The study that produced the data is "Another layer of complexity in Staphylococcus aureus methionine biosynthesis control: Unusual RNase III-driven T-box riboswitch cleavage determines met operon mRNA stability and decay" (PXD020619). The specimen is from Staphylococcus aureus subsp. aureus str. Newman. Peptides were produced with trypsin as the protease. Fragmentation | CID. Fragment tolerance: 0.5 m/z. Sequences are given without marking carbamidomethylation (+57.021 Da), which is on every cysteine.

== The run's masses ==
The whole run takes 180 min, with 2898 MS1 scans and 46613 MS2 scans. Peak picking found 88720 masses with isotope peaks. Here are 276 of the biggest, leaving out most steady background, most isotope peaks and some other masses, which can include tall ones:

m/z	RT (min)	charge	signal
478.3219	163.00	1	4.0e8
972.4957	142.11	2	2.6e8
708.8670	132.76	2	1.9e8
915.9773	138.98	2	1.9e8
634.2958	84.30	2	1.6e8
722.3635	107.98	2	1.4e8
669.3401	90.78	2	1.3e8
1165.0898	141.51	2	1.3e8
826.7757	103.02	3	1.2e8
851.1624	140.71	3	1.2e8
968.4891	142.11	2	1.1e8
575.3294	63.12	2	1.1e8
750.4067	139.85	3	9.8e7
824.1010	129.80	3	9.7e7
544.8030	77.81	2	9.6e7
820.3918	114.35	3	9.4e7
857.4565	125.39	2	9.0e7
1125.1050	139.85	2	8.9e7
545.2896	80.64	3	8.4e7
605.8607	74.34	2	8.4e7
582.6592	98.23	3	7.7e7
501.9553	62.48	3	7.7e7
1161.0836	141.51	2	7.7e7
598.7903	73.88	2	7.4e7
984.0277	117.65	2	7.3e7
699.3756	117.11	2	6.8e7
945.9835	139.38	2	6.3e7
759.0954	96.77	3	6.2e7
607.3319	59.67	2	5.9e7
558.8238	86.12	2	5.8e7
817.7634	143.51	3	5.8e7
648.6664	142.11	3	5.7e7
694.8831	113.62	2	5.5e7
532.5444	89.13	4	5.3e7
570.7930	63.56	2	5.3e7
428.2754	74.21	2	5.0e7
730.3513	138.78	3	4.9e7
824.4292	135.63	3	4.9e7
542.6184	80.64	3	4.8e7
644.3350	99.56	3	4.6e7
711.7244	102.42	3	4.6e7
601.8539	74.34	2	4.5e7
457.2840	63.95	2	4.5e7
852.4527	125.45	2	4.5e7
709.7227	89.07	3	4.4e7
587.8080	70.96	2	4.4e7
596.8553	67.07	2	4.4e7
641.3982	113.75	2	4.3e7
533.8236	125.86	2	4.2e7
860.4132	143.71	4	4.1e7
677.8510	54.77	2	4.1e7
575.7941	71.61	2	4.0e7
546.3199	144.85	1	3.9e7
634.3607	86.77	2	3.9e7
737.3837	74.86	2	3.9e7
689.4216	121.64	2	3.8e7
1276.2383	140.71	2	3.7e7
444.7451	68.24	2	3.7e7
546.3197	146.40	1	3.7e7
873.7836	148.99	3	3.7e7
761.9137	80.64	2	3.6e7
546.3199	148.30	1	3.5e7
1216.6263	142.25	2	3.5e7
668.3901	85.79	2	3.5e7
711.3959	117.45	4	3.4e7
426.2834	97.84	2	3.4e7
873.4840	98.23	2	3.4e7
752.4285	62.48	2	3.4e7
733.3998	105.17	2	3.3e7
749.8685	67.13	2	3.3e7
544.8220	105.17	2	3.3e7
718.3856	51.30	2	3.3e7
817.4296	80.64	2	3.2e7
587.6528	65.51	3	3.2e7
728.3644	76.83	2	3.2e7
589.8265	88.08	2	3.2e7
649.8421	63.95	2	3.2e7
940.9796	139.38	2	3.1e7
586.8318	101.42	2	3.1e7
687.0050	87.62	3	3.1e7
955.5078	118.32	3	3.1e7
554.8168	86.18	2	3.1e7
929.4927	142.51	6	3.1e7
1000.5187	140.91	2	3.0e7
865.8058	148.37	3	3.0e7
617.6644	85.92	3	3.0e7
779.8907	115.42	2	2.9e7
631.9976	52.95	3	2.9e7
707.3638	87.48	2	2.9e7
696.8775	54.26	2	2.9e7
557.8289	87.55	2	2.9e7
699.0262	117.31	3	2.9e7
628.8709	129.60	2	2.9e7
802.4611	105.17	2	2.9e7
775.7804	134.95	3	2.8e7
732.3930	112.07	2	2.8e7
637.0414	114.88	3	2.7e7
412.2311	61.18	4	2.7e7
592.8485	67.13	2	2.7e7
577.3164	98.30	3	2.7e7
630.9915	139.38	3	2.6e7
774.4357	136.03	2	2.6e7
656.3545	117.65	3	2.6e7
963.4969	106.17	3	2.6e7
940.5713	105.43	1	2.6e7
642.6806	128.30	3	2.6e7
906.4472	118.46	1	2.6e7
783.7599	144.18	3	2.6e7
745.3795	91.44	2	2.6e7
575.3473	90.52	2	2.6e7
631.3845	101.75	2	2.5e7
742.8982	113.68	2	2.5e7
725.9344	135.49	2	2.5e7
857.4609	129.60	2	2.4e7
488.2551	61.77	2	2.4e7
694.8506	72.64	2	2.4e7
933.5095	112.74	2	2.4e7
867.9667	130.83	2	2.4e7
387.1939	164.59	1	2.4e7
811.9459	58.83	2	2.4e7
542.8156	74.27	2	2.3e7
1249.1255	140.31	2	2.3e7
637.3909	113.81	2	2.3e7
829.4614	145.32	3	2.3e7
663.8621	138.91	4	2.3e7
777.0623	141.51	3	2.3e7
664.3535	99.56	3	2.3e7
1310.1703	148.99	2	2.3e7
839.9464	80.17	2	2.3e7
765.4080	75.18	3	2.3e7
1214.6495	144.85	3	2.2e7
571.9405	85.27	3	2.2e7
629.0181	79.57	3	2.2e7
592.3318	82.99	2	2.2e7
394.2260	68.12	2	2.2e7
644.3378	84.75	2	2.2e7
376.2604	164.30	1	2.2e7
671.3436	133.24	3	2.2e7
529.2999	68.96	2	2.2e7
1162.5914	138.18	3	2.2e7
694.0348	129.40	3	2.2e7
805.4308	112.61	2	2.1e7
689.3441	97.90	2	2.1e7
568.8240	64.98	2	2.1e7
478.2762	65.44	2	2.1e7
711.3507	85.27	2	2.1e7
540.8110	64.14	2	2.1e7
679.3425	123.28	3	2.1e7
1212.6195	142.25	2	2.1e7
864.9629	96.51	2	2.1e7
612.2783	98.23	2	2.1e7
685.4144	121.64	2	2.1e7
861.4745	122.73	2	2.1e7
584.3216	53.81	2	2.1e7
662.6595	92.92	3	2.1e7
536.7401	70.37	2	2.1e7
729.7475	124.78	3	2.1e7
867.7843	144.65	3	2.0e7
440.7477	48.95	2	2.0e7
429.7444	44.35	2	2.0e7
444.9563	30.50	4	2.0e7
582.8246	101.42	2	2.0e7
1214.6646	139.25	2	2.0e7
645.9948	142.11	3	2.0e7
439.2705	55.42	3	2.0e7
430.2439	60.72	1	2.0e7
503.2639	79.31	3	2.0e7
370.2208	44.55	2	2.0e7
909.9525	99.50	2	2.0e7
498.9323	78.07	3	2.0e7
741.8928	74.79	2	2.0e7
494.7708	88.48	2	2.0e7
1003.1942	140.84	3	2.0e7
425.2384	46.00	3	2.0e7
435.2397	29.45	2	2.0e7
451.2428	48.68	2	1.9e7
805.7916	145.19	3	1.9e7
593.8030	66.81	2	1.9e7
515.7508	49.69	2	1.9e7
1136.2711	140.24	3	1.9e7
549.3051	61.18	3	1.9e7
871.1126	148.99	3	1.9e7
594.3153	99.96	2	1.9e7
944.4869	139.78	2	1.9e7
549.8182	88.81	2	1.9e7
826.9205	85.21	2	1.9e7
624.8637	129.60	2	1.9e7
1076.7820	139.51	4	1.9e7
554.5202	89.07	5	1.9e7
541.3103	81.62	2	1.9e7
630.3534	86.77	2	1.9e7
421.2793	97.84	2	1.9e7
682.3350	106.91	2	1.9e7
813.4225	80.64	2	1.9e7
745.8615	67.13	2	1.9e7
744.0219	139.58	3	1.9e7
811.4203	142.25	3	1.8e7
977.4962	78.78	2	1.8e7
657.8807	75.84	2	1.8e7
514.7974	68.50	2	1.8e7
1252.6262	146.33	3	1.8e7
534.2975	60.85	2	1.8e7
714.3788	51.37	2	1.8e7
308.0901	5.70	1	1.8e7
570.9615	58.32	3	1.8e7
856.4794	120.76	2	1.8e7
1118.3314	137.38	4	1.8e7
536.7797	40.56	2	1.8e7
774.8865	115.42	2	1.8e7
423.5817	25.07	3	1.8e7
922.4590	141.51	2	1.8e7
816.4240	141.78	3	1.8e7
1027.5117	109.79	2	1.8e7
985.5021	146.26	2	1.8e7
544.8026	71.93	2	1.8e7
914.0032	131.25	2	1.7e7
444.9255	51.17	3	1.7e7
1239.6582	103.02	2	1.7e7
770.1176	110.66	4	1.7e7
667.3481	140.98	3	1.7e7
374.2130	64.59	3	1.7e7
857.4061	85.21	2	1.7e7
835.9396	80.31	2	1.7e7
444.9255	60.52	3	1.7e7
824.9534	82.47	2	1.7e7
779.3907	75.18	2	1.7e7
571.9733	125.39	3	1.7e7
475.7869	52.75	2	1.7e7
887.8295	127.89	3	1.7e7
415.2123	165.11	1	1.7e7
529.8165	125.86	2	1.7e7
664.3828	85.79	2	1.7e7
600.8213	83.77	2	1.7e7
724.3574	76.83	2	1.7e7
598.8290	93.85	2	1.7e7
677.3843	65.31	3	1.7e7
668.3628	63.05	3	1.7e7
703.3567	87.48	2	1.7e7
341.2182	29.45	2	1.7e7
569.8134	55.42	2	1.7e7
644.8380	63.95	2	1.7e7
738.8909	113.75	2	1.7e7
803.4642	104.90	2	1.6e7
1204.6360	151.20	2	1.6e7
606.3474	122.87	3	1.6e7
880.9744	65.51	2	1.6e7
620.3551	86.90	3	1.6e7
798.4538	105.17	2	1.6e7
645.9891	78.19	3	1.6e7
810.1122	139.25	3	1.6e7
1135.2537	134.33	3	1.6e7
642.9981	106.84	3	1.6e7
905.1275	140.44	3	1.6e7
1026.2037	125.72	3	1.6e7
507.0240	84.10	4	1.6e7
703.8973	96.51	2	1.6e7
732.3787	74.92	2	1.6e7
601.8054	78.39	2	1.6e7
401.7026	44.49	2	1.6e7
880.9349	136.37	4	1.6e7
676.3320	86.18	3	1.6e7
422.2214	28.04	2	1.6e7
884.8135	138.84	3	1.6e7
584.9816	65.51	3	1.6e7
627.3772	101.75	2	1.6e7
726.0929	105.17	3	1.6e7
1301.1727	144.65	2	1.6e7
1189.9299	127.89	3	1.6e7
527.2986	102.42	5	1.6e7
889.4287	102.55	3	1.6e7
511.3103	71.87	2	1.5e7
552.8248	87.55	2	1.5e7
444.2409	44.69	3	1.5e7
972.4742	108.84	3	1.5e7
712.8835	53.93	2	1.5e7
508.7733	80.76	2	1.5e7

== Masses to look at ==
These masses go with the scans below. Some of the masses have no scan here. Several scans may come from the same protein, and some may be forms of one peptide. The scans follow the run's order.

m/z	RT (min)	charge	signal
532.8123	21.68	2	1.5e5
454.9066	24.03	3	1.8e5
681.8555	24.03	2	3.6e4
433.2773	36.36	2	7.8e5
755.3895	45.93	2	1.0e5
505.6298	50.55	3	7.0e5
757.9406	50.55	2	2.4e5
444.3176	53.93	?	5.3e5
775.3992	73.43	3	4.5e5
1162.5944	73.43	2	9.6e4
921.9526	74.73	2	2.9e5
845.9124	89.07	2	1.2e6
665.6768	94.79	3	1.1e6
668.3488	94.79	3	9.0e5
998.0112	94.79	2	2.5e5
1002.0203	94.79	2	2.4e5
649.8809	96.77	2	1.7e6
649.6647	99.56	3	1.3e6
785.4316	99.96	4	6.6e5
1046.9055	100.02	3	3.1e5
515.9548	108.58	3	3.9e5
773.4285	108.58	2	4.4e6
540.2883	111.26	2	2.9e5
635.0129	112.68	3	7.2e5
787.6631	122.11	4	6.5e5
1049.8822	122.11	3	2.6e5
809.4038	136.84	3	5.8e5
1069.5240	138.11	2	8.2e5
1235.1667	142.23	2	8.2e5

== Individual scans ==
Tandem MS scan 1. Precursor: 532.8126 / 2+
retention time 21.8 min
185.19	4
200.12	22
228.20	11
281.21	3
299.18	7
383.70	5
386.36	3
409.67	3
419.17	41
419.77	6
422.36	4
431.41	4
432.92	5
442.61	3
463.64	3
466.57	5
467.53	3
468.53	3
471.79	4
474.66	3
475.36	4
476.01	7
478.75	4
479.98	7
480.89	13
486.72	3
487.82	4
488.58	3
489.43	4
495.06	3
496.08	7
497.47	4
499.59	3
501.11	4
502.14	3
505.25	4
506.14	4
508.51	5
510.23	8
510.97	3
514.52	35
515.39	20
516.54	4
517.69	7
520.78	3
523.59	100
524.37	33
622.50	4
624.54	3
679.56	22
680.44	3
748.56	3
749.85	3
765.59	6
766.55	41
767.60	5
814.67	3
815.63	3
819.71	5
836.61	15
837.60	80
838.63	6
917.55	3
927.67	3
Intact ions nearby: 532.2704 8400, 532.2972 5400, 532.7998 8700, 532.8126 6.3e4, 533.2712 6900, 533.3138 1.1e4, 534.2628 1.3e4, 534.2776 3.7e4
Labelled peaks: y1 185.19, y3 422.36, y5 622.50, y6 679.56, y7 766.55, y8 837.60, y8(2+) 419.17, b2 228.20, b3 299.18, b4 386.36, y7-18 748.56, b3-18 281.21, a2 200.12, precursor-18(2+) 523.59, y6 13C 680.44, y7 13C 767.60, y8 13C 838.63
Matches:
* NIASGSITK[Label:13C(6)15N(2)]R[Label:13C(6)15N(4)]	0.99

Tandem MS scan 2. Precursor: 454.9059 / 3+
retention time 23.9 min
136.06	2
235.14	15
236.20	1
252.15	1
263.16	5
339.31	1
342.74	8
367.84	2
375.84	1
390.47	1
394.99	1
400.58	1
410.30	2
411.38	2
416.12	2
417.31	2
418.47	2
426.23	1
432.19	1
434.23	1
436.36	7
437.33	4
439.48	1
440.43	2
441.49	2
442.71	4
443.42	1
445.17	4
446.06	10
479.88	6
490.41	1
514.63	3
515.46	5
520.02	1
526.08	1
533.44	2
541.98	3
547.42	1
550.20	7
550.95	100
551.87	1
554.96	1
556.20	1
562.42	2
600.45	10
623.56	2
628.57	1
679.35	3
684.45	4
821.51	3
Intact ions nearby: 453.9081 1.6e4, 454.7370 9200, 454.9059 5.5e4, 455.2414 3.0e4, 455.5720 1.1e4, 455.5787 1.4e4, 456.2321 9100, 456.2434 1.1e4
Labelled peaks: y4 440.43, y6 684.45, y6(2+) 342.74, y7 821.51, y8(2+) 479.88, y9(2+) 515.46, y10(2+) 550.95, y11(2+) 600.45, b2 263.16, b6 679.35, y10-18(2+) 541.98, a2 235.14
Matches:
* YVAAHHPFTSPK[Label:13C(6)15N(2)]	0.99

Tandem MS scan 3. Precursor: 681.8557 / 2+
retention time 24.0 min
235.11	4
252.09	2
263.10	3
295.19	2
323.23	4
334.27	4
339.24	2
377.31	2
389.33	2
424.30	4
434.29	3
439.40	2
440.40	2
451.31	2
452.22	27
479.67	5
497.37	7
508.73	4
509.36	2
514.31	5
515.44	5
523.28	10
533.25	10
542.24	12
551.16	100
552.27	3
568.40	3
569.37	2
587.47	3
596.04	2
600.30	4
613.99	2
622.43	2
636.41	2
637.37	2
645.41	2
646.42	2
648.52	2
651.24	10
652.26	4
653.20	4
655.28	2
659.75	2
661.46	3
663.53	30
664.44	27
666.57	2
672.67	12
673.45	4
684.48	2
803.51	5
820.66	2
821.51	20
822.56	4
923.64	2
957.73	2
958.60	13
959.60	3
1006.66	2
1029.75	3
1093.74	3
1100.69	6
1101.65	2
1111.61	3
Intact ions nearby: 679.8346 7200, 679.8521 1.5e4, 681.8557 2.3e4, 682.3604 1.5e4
Same neutral mass as scan 2, at another charge and at about the same time. Shared peaks include scan 2's b2, y7 and y10(2+).
Labelled peaks: y2 252.09, y3 339.24, y5 587.47, y7 821.51, y8 958.60, y9 1029.75, y10 1100.69, y10(2+) 551.16, b2 263.10, b3 334.27, b5 542.24, b8 923.64, b10 1111.61, y6-18 666.57, y7-18 803.51, b6-18 661.46, b10-18 1093.74, a4 377.31, a5 514.31, precursor-18(2+) 672.67, y7 13C 822.56, y8 13C 959.60, y10 13C 1101.65
Matches:
* YVAAHHPFTSPK[Label:13C(6)15N(2)]	0.99

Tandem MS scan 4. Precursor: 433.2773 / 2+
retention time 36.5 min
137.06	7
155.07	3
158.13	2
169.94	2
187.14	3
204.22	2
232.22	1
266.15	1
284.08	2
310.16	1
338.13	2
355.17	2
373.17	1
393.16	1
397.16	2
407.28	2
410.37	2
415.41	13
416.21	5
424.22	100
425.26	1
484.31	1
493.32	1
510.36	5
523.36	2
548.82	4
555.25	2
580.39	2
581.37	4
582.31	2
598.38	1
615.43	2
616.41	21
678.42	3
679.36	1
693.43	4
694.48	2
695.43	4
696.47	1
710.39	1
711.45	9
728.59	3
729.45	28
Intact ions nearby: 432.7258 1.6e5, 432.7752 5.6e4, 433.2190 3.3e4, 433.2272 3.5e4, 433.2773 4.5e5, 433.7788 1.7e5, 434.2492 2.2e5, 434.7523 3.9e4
Labelled peaks: y1 155.07, y6 729.45, b3 397.16, b6 711.45, y1-18 137.06, y3-17 338.13, b5-17 581.37, b6-18 693.43, precursor-18(2+) 424.22, b6-18 13C 694.48
Matches:
* K[Label:13C(6)15N(2)]FLNSLK[Label:13C(6)15N(2)]	0.99

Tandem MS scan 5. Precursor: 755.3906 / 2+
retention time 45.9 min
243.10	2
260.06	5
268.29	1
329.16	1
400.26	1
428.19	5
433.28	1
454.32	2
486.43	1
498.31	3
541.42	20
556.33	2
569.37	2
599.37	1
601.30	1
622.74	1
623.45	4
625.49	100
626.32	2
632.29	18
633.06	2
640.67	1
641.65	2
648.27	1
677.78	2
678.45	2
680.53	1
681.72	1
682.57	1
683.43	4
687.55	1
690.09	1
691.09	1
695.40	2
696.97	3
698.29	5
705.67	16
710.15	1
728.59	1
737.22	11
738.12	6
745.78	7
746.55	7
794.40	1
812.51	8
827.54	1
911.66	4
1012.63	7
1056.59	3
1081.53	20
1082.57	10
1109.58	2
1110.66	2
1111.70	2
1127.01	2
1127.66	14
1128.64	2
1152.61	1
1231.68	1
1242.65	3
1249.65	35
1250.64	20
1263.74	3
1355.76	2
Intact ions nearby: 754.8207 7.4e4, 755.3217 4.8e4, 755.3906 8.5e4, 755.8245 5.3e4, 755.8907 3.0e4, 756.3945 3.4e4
Labelled peaks: y4 454.32, y6 683.43, y7 812.51, y8 911.66, y9 1012.63, y10 1127.66, y11 1263.74, y11(2+) 632.29, y12(2+) 705.67, b4 498.31, b7 827.54, b9 1056.59, b11 1242.65, b12 1355.76, y11-18(2+) 623.45, y12-18(2+) 696.97, y10 13C 1128.64
Matches:
* VFK[Label:13C(6)15N(2)]DTVENDGEIK[Label:13C(6)15N(2)]	0.99

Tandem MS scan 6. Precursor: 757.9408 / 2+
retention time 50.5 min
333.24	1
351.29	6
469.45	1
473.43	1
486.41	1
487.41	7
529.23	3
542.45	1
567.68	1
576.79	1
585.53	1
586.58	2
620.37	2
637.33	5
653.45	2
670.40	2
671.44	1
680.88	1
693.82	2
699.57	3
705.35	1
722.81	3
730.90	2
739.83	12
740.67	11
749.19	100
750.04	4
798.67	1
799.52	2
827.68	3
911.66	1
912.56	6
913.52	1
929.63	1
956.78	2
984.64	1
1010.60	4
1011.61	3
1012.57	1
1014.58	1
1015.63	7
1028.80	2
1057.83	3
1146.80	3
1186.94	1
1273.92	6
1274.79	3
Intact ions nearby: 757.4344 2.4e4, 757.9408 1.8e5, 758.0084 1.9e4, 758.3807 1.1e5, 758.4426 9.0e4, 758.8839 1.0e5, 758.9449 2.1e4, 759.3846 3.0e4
Labelled peaks: y3 351.29, y4 487.41, y5 586.58, y6 699.57, y7 827.68, y9 1057.83, y11 1273.92, b8-17 912.56, b9-18 1010.60, b10-18 1146.80, precursor-18(2+) 749.19, b8-17 13C 913.52, y11 13C 1274.79
Matches:
* QLSETEQLVK[Label:13C(6)15N(2)]PVK[Label:13C(6)15N(2)]	0.99

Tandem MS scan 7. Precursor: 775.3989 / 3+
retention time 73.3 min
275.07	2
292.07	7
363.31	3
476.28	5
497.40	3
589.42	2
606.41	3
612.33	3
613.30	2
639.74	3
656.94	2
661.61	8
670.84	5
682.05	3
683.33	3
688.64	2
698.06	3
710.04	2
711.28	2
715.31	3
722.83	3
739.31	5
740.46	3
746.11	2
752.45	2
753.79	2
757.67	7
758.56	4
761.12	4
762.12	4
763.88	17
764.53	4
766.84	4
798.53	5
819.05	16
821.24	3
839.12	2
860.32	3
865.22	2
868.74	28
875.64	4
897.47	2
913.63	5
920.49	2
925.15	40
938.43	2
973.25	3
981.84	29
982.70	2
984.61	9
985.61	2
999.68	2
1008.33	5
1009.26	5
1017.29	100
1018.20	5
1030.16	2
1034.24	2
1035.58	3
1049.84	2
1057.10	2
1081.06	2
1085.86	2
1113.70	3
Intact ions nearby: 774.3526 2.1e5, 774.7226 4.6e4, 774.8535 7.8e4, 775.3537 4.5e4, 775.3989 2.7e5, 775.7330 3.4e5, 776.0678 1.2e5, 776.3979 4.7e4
Labelled peaks: y5 497.40, y8 798.53, y9 913.63, y10 984.61, y11 1113.70, y14(2+) 762.12, y15(2+) 819.05, y16(2+) 868.74, y17(2+) 925.15, y18(2+) 981.84, y19(2+) 1017.29, b3 363.31, b4 476.28, b5 589.42, b10(2+) 606.41, b13(2+) 763.88, y10 13C 985.61
Matches:
* YQALLVNR[Label:13C(6)15N(4)]NEEADDSVTIAGK[Label:13C(6)15N(2)]	0.99

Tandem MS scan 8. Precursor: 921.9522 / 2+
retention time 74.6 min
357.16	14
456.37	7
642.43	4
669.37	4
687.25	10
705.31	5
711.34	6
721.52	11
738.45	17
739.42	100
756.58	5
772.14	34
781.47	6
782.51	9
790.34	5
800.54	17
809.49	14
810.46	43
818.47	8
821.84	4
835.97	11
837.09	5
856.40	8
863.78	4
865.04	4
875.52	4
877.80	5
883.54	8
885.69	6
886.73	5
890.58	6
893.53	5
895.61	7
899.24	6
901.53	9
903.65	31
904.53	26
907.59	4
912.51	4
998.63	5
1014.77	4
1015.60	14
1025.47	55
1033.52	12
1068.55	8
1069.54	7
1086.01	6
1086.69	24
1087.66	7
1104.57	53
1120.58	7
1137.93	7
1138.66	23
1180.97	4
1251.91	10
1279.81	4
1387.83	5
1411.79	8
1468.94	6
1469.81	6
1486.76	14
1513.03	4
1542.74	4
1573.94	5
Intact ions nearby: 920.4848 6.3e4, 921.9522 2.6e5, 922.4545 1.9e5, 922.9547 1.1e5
Labelled peaks: y3 357.16, y4 456.37, y6 642.43, y7 739.42, y8 810.46, y10 1025.47, y11 1138.66, y13 1411.79, y16(2+) 835.97, b7 705.31, b8 818.47, b10 1033.52, b11 1104.57, b14 1387.83, b15 1486.76, y11-18 1120.58, b7-18 687.25, b8-18 800.54, b9-18 901.53, b10-18 1015.60, b11-18 1086.69, b15-17 1469.81
Matches:
* TASATCLLTNAPGEVSDK[Label:13C(6)15N(2)]	0.99

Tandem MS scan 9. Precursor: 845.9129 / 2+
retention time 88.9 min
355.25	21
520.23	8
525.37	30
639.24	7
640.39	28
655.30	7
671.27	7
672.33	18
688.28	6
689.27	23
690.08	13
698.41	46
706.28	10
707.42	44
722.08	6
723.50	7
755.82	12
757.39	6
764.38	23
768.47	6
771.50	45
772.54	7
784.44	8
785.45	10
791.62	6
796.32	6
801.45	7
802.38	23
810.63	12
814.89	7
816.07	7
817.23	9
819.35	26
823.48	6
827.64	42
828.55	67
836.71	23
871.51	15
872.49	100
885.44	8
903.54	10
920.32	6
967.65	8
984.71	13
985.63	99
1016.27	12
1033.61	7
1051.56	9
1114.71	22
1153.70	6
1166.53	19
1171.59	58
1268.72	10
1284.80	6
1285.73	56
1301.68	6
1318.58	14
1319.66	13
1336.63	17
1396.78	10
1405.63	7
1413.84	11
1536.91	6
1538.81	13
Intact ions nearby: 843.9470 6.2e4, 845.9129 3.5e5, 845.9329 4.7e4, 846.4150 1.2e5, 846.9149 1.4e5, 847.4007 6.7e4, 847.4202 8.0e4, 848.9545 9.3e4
Labelled peaks: y3 355.25, y5 525.37, y6 640.39, y7 771.50, y8 872.49, y9 985.63, y10 1114.71, y11 1171.59, y12 1285.73, y13 1413.84, y13(2+) 707.42, y14(2+) 764.38, b4 520.23, b6 706.28, b7 819.35, b8 920.32, b9 1051.56, b10 1166.53, b12 1336.63, b14 1536.91, y9-18 967.65, y11-18 1153.70, y12-17 1268.72, y13-17 1396.78, y13-18(2+) 698.41, b6-18 688.28, b6-17 689.27, b7-18 801.45, b7-17 802.38, b9-18 1033.61, b12-18 1318.58, b13-18 1405.63, precursor-18(2+) 836.71, b6-17 13C 690.08, y7 13C 772.54, b12-18 13C 1319.66
Matches:
* YNQNGELTMDGISLK[Label:13C(6)15N(2)]	0.99

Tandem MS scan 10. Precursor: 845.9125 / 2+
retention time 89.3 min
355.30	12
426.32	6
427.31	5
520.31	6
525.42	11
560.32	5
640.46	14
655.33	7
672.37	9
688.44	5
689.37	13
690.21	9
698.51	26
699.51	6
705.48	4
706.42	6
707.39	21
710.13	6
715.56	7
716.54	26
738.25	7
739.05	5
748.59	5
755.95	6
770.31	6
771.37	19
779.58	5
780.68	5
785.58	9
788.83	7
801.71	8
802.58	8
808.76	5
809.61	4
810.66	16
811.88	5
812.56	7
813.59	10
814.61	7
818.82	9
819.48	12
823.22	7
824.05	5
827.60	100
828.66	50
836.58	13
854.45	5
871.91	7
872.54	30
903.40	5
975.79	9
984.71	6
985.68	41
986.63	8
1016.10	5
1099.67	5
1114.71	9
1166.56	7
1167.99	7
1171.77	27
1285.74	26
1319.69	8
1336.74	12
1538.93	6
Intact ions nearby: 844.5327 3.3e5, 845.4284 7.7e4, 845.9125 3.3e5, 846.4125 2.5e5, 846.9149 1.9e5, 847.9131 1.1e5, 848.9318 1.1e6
The same precursor as scan 9 and at about the same time. The peaks in common include that scan's y6, y7, y8, y9, y10, y11, y12 and y13(2+).
Labelled peaks: y3 355.30, y5 525.42, y6 640.46, y7 771.37, y8 872.54, y9 985.68, y10 1114.71, y11 1171.77, y12 1285.74, y13(2+) 707.39, b4 520.31, b6 706.42, b7 819.48, b10 1166.56, b12 1336.74, y8-18 854.45, y13-18(2+) 698.51, b5-17 560.32, b6-18 688.44, b6-17 689.37, b8-17 903.40, b12-17 1319.69, y9 13C 986.63
Matches:
* YNQNGELTMDGISLK[Label:13C(6)15N(2)]	0.99

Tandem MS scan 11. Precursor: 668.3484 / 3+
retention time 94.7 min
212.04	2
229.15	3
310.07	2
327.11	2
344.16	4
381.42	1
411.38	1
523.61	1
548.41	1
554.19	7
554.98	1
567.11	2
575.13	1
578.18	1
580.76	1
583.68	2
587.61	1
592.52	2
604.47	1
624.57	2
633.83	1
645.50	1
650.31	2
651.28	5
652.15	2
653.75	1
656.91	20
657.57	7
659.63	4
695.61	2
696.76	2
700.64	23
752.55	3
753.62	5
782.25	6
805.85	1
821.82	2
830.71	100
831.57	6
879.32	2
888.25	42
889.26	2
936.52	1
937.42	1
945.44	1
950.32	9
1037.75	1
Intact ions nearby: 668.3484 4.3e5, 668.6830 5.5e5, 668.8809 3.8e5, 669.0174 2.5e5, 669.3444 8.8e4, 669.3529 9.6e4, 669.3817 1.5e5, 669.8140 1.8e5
Labelled peaks: y12(2+) 700.64, y13(2+) 782.25, y14(2+) 830.71, y14(3+) 554.19, y15(2+) 888.25, b2 229.15, b3 344.16, b2-17 212.04
Matches:
* NNDPYPQELEHTALLIK[Label:13C(6)15N(2)]	0.99

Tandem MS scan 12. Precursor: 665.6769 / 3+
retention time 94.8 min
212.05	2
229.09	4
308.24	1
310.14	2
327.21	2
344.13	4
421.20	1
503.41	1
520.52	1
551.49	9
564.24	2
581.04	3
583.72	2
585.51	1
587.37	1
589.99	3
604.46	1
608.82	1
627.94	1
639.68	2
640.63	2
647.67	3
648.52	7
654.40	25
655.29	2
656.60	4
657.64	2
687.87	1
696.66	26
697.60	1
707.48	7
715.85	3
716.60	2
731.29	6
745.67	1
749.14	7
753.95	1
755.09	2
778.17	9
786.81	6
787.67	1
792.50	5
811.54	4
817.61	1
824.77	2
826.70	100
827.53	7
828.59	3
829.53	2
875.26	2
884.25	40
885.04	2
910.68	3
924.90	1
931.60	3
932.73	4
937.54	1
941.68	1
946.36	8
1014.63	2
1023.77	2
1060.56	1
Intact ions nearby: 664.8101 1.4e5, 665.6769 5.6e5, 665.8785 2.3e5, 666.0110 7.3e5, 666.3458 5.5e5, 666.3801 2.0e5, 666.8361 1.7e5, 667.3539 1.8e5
Against scan 11, the neutral mass is about 8.01 Da lighter. The peaks in common include that scan's b2 and b3. Shifted by that mass, divided by the ion's charge: scan 11's y12(2+) to 696.66, y13(2+) to 778.17, y14(2+) to 826.70, y14(3+) to 551.49, y15(2+) to 884.25.
Labelled peaks: y12(2+) 696.66, y13(2+) 778.17, y14(2+) 826.70, y14(3+) 551.49, y15(2+) 884.25, b2 229.09, b3 344.13, b2-17 212.05
Matches:
* NNDPYPQELEHTALLIK	0.99

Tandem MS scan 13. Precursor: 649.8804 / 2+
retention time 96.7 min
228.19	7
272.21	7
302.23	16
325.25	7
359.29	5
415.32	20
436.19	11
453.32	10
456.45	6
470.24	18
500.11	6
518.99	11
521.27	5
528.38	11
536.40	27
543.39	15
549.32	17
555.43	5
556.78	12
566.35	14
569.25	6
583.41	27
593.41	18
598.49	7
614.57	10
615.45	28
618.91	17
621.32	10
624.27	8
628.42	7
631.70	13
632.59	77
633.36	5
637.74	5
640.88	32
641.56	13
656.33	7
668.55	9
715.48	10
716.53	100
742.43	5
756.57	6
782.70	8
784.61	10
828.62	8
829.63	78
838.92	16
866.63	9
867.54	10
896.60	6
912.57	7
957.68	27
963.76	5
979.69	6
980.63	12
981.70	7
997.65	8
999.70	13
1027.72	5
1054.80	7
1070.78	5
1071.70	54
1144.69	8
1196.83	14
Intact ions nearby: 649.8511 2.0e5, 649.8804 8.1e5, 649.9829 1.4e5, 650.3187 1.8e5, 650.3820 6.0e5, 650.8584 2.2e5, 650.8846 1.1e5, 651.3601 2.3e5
Labelled peaks: y2 302.23, y3 415.32, y4 528.38, y5 615.45, y6 716.53, y7 829.63, y8 957.68, y9 1071.70, y9(2+) 536.40, y10(2+) 593.41, b2 228.19, b4 470.24, b5 583.41, b9 997.65, b10 1144.69, y5-17 598.49, y9-17 1054.80, b3-17 325.25, b4-17 453.32, b5-17 566.35, b8-18 866.63, b8-17 867.54, b9-18 979.69, b9-17 980.63, a5 555.43, precursor-18(2+) 640.88, b9-17 13C 981.70
Matches:
* LNNQITSIIFK[Label:13C(6)15N(2)]	0.99

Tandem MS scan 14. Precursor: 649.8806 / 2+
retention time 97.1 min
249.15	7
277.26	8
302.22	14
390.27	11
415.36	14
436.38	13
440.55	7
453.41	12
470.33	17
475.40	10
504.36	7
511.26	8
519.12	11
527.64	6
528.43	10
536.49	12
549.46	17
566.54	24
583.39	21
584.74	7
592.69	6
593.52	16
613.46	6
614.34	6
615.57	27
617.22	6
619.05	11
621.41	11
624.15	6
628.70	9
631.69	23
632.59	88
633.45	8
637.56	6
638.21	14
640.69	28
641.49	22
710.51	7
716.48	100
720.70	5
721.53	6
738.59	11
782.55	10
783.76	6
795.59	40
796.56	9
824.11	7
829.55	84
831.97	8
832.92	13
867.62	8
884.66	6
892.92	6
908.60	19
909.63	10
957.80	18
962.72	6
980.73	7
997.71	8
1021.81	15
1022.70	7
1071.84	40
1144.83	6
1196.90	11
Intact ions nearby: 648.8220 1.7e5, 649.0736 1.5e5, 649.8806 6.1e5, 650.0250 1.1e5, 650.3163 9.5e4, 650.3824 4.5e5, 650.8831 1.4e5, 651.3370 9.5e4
Same precursor as scan 13 and at about the same time. Recurring here: scan 13's y4, y5, y6, y7, y8, y9, y9(2+) and y10(2+).
Labelled peaks: y2 302.22, y3 415.36, y4 528.43, y5 615.57, y6 716.48, y7 829.55, y8 957.80, y9 1071.84, y9(2+) 536.49, y10(2+) 593.52, b4 470.33, b5 583.39, b8 884.66, b9 997.71, b10 1144.83, b4-17 453.41, b8-17 867.62, b9-17 980.73
Matches:
* LNNQITSIIFK[Label:13C(6)15N(2)]	0.99

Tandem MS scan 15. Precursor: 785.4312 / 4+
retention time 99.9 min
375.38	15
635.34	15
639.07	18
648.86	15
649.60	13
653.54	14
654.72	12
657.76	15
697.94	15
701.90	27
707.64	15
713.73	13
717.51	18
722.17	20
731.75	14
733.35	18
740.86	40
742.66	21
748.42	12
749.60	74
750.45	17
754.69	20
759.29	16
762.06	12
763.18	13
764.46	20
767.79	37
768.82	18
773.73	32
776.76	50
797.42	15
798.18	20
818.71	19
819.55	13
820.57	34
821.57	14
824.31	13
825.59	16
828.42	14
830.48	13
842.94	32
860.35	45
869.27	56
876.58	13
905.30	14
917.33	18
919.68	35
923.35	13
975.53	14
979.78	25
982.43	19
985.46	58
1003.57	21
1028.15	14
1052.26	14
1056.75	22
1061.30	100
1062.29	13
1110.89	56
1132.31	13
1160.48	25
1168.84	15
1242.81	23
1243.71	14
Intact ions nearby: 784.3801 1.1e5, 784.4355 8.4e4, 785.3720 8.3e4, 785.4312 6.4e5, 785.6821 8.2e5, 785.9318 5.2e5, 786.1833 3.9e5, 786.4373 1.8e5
Labelled peaks: y7 749.60, y7(2+) 375.38, y8 820.57, y9 919.68, y13(2+) 653.54, b15(2+) 762.06, b16(2+) 818.71, b17(2+) 869.27, b20(2+) 1003.57, b21(2+) 1061.30, b22(2+) 1110.89, b22(3+) 740.86, b23(2+) 1160.48, b21-18(2+) 1052.26, y7 13C 750.45, y8 13C 821.57
Matches:
* ALVQIHHGGAQALPELTPDGDVVAPSPISLK[Label:13C(6)15N(2)]	0.90

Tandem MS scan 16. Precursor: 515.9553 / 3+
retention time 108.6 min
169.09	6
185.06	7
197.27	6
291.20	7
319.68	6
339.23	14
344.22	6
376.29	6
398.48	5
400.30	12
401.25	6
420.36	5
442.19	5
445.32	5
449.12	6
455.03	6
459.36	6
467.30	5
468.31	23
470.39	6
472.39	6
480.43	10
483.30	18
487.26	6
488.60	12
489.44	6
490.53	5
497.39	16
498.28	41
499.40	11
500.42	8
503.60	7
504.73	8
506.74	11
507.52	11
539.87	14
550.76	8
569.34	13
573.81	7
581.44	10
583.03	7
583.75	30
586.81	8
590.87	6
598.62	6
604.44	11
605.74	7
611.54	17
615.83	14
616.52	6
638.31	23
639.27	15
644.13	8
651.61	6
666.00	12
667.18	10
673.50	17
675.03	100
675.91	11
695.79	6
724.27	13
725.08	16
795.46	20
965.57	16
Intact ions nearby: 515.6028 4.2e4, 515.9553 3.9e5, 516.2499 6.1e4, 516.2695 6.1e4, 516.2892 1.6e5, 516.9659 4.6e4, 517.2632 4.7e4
Labelled peaks: y1 185.06, y3 339.23, y4 468.31, y5 581.44, y5(2+) 291.20, y6 638.31, y6(2+) 319.68, y7(2+) 376.29, y14(2+) 724.27, b5 498.28, b6 569.34, b8 795.46, b10 965.57, b10(2+) 483.30, b11(2+) 539.87, b12(2+) 604.44, y9-18(2+) or b5-18 480.43, b5 13C 499.40
Matches:
* VLGIDAPEIGIEPGR[Label:13C(6)15N(4)]	0.99

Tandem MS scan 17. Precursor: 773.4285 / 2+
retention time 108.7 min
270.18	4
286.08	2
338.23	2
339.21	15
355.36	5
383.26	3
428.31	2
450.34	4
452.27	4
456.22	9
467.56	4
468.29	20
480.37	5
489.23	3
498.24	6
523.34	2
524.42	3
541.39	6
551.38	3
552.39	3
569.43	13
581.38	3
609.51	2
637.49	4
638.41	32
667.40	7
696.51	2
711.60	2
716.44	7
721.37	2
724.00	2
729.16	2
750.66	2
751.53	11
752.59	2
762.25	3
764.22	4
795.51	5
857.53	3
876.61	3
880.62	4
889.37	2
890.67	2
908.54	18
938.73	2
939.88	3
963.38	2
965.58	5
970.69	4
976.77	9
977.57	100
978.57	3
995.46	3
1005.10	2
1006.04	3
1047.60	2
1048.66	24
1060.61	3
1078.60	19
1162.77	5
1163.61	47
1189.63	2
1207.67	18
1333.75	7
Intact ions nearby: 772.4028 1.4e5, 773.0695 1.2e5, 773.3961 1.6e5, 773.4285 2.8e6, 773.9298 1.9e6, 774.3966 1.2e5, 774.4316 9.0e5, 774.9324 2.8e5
The same neutral mass as scan 16, at another charge and at about the same time. Shared peaks include that scan's b6, b8, b10, y3, y4, y5, y6 and y14(2+).
Labelled peaks: y3 339.21, y4 468.29, y5 581.38, y6 638.41, y7 751.53, y9 977.57, y10 1048.66, y11 1163.61, y13(2+) 667.40, y14(2+) 724.00, b3 270.18, b4 383.26, b5 498.24, b6 569.43, b8 795.51, b9 908.54, b10 965.58, b11 1078.60, b12 1207.67, y4-18 450.34, b5-18 480.37, b6-18 551.38, b11-18 1060.61, b12-18 1189.63, a4 355.36, a6 541.39, y7 13C 752.59, y9 13C 978.57
Matches:
* VLGIDAPEIGIEPGR[Label:13C(6)15N(4)]	0.99

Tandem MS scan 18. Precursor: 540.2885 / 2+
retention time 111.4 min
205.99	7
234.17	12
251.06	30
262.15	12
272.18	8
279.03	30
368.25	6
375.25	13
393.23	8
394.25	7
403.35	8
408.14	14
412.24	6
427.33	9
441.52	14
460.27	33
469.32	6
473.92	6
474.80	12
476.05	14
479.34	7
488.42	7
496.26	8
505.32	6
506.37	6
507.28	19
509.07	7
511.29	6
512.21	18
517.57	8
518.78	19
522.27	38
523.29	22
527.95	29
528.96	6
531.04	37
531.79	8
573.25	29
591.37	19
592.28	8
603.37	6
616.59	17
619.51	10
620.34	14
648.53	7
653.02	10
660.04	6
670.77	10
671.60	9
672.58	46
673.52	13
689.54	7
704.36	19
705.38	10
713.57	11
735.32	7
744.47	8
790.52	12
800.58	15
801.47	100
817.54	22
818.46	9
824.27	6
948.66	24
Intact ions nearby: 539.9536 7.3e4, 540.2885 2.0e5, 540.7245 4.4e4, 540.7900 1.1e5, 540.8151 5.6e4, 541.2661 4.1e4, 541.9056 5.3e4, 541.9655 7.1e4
Labelled peaks: y3 403.35, y4 460.27, y5 573.25, y6 672.58, y7 801.47, y8 948.66, y8(2+) 474.80, b2 279.03, b3 408.14, b4 507.28, b5 620.34, b7 824.27, a2 251.06, precursor-18(2+) 531.04, y6 13C 673.52
Matches:
* MFEVLGFTK[Label:13C(6)15N(2)]	0.99

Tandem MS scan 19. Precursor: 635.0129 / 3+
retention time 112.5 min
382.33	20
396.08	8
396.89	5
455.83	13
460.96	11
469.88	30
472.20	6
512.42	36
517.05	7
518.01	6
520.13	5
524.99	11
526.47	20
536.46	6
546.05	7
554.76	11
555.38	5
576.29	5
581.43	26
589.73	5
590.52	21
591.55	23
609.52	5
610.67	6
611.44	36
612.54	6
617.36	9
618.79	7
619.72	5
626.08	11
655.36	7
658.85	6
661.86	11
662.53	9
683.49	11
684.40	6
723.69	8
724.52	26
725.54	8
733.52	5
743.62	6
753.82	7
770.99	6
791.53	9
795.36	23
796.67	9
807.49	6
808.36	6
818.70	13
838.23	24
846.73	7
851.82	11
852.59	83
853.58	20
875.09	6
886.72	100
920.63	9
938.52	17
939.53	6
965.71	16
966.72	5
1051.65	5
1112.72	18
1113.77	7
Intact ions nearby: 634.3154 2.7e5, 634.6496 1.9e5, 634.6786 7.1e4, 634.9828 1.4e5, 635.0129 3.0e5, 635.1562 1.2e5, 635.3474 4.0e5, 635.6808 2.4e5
Labelled peaks: y4 512.42, y5 611.44, y6 724.52, y8 852.59, y9 965.71, y10 1112.72, y12(2+) 661.86, y15(2+) 838.23, y16(2+) 886.72, y16(3+) 591.55, b7 791.53, b8 938.52, b8(2+) 469.88, b9 1051.65, b9(2+) 526.47, b10(2+) 554.76, b11(2+) 590.52, b15(2+) 818.70, b16(2+) 875.09, b8-18(2+) 460.96, b5 or b11-18(2+) 581.43, y5 13C 612.54, y6 13C 725.54, y8 13C 853.58, b8 13C 939.53, y9 13C 966.72, y10 13C 1113.77
Matches:
* MPNTHPLFIGAIVDEIK[Label:13C(6)15N(2)]	0.99

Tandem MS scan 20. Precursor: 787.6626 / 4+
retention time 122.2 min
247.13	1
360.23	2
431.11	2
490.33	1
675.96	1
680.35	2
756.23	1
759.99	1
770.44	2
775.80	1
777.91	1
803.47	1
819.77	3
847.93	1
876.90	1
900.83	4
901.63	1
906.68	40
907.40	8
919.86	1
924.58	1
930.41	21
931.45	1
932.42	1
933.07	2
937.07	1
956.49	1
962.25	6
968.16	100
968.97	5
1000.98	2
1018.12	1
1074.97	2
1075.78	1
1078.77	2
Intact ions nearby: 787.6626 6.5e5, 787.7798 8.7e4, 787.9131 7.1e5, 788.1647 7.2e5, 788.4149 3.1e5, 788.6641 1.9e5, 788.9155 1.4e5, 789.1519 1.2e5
Labelled peaks: y14(2+) 819.77, y24(3+) 906.68, y25(3+) 930.41, y26(3+) 968.16
Matches:
* FVLAPLTHISSNDDGTISDVELPYIEK[Label:13C(6)15N(2)]R[Label:13C(6)15N(4)]	0.90

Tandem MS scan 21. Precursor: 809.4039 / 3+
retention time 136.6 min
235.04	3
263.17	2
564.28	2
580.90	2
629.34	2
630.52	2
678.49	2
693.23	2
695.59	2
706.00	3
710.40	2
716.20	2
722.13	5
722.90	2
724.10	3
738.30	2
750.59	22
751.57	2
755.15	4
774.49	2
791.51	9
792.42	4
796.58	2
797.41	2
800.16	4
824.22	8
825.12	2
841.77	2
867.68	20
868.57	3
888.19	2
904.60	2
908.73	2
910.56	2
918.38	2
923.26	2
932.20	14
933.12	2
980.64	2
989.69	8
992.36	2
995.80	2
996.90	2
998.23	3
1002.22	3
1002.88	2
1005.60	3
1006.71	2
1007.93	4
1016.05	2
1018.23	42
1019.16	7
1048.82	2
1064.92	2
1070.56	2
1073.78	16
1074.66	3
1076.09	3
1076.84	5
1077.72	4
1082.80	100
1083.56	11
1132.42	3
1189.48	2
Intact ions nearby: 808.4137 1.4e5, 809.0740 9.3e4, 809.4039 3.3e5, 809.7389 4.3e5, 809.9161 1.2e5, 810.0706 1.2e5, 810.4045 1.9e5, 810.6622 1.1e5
Labelled peaks: y11(2+) 580.90, y14(2+) 750.59, y15(2+) 824.22, y16(2+) 867.68, y17(2+) 932.20, y18(2+) 989.69, y19(2+) 1018.23, y20(2+) 1082.80, y20(3+) 722.13, b13(2+) 706.00, a2 235.04, y10 or y20-18(2+) 1073.78
Matches:
* YVEGDESFPIESGIKDITDAIK	0.99

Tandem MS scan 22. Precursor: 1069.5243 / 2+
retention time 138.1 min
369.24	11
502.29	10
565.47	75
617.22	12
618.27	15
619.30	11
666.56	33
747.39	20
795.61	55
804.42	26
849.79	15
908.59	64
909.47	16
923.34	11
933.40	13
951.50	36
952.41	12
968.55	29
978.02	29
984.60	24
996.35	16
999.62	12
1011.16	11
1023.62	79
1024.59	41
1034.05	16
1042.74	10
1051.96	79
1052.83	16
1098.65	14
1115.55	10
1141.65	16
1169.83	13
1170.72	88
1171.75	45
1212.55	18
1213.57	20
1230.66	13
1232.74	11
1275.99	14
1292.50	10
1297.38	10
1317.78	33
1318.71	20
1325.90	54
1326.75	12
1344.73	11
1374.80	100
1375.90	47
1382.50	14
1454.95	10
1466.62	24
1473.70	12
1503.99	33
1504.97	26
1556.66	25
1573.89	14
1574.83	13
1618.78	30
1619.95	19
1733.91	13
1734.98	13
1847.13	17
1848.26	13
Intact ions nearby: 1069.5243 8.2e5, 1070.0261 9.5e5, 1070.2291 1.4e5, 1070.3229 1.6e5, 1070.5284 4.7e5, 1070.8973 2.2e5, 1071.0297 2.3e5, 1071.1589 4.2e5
Labelled peaks: y3 369.24, y5 565.47, y6 666.56, y7 795.61, y8 908.59, y9 1023.62, y10 1170.72, y11 1317.78, y12 1374.80, y13 1503.99, y14 1618.78, y15 1733.91, y16 1847.13, b8 968.55, b9 1115.55, b10 1230.66, b4-18 502.29, b5-17 618.27, b6-17 747.39, b7-17 804.42, b8-17 951.50, b10-18 1212.55, b10-17 1213.57, b13-17 1556.66, y8 13C 909.47, b8-17 13C 952.41, y9 13C 1024.59, y10 13C 1171.75, y11 13C 1318.71, y12 13C 1375.90, y13 13C 1504.97, y14 13C 1619.95, y15 13C 1734.98, y16 13C 1848.26
Matches:
* QYLDDEGFFDIETPVLTK[Label:13C(6)15N(2)]	0.99

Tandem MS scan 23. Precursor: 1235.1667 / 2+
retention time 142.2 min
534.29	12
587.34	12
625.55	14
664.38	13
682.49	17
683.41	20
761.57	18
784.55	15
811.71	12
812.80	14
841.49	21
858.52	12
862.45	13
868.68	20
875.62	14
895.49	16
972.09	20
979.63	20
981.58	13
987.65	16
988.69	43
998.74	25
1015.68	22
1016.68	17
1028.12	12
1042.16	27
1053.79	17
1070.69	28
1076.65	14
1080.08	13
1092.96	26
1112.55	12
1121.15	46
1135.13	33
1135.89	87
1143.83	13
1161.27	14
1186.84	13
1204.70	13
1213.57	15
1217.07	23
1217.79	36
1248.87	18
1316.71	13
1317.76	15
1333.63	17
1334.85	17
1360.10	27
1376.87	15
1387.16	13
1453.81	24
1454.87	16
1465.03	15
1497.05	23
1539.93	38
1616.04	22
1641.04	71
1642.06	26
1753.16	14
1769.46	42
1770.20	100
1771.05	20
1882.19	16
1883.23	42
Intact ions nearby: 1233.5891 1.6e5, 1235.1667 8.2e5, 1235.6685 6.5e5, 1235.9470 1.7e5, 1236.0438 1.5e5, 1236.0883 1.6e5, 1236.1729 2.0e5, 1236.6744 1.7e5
Labelled peaks: y5 625.55, y6 761.57, y7 875.62, y8 988.69, y9 1135.89, y10 1248.87, y11 1376.87, y12 1539.93, y13 1641.04, y14 1770.20, y15 1883.23, y16(2+) 998.74, y17(2+) 1042.16, y18(2+) 1070.69, y19(2+) 1121.15, b6 587.34, y7-17 858.52, y14-17 1753.16, b7-18 682.49, b7-17 683.41, b10-17 1076.65, b11-17 1204.70, b12-18 1316.71, b12-17 1317.76, y13 13C 1642.06, y14 13C 1771.05
Matches:
* NNTGSLIETYQIFLNK[Label:13C(6)15N(2)]LEDLK[Label:13C(6)15N(2)]	0.99

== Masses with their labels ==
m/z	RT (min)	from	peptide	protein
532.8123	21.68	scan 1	NIASGSITK[Label:13C(6)15N(2)]R[Label:13C(6)15N(4)]	purC
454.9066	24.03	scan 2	YVAAHHPFTSPK[Label:13C(6)15N(2)]	aspS
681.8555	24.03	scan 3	YVAAHHPFTSPK[Label:13C(6)15N(2)]	aspS
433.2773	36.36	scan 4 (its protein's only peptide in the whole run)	K[Label:13C(6)15N(2)]FLNSLK[Label:13C(6)15N(2)]	Uncharacterized protein (A0A6G4JJE7) (rests on one peptide)
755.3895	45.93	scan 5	VFK[Label:13C(6)15N(2)]DTVENDGEIK[Label:13C(6)15N(2)]	aspS
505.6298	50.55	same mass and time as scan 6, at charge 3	QLSETEQLVK[Label:13C(6)15N(2)]PVK[Label:13C(6)15N(2)]	purC
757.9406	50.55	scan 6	QLSETEQLVK[Label:13C(6)15N(2)]PVK[Label:13C(6)15N(2)]	purC
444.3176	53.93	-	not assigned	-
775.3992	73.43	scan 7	YQALLVNR[Label:13C(6)15N(4)]NEEADDSVTIAGK[Label:13C(6)15N(2)]	lysA
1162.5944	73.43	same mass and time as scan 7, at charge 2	YQALLVNR[Label:13C(6)15N(4)]NEEADDSVTIAGK[Label:13C(6)15N(2)]	lysA
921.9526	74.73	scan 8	TASATCLLTNAPGEVSDK[Label:13C(6)15N(2)]	aspS
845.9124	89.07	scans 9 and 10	YNQNGELTMDGISLK[Label:13C(6)15N(2)]	lysA
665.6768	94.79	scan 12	NNDPYPQELEHTALLIK	cpfC
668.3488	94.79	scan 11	NNDPYPQELEHTALLIK[Label:13C(6)15N(2)]	cpfC
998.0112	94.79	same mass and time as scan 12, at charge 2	NNDPYPQELEHTALLIK	cpfC
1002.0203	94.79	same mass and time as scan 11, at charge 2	NNDPYPQELEHTALLIK[Label:13C(6)15N(2)]	cpfC
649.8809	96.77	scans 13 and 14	LNNQITSIIFK[Label:13C(6)15N(2)]	purC
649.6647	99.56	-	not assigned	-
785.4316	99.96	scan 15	ALVQIHHGGAQALPELTPDGDVVAPSPISLK[Label:13C(6)15N(2)]	NADH-dependent flavin oxidoreductase (A0A0H3KBS1)
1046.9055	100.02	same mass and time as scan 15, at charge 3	ALVQIHHGGAQALPELTPDGDVVAPSPISLK[Label:13C(6)15N(2)]	NADH-dependent flavin oxidoreductase (A0A0H3KBS1)
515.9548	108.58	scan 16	VLGIDAPEIGIEPGR[Label:13C(6)15N(4)]	lysA
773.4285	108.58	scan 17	VLGIDAPEIGIEPGR[Label:13C(6)15N(4)]	lysA
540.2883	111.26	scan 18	MFEVLGFTK[Label:13C(6)15N(2)]	aspS
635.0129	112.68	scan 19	MPNTHPLFIGAIVDEIK[Label:13C(6)15N(2)]	cpfC
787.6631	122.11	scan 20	FVLAPLTHISSNDDGTISDVELPYIEK[Label:13C(6)15N(2)]R[Label:13C(6)15N(4)]	NADH-dependent flavin oxidoreductase (A0A0H3KBS1)
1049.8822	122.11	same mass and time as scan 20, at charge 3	FVLAPLTHISSNDDGTISDVELPYIEK[Label:13C(6)15N(2)]R[Label:13C(6)15N(4)]	NADH-dependent flavin oxidoreductase (A0A0H3KBS1)
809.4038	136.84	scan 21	YVEGDESFPIESGIKDITDAIK	lysA
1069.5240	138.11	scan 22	QYLDDEGFFDIETPVLTK[Label:13C(6)15N(2)]	aspS
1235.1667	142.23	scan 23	NNTGSLIETYQIFLNK[Label:13C(6)15N(2)]LEDLK[Label:13C(6)15N(2)]	purC

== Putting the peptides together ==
- Scans 1, 6, 13, 14 and 23: 4 peptides of Phosphoribosylaminoimidazole-succinocarboxamide synthase (purC, A6QFS5). These scans cover residues 46-56, 70-82, 92-101 and 214-234 of its 234 residues.
- Scans 2, 3, 5, 8, 18 and 22: 5 peptides of Aspartate--tRNA ligase (aspS, A6QHH2). These scans cover residues 156-173, 313-325, 447-458, 502-510 and 560-577 of its 588 residues.
- Scans 7, 9, 10, 16, 17 and 21: 4 peptides of Diaminopimelate decarboxylase (lysA, A0A0H3KCP4). These scans cover residues 5-19, 242-263, 268-282 and 327-347 of its 421 residues.
- Scans 11, 12 and 19: 2 peptides of Coproporphyrin III ferrochelatase (cpfC, P64124). These scans cover residues 191-207 and 288-304 of its 307 residues.
- Scans 15 and 20: 2 peptides of NADH-dependent flavin oxidoreductase (NWMN_0826, A0A0H3KBS1). These scans cover residues 24-51 and 101-131 of its 375 residues.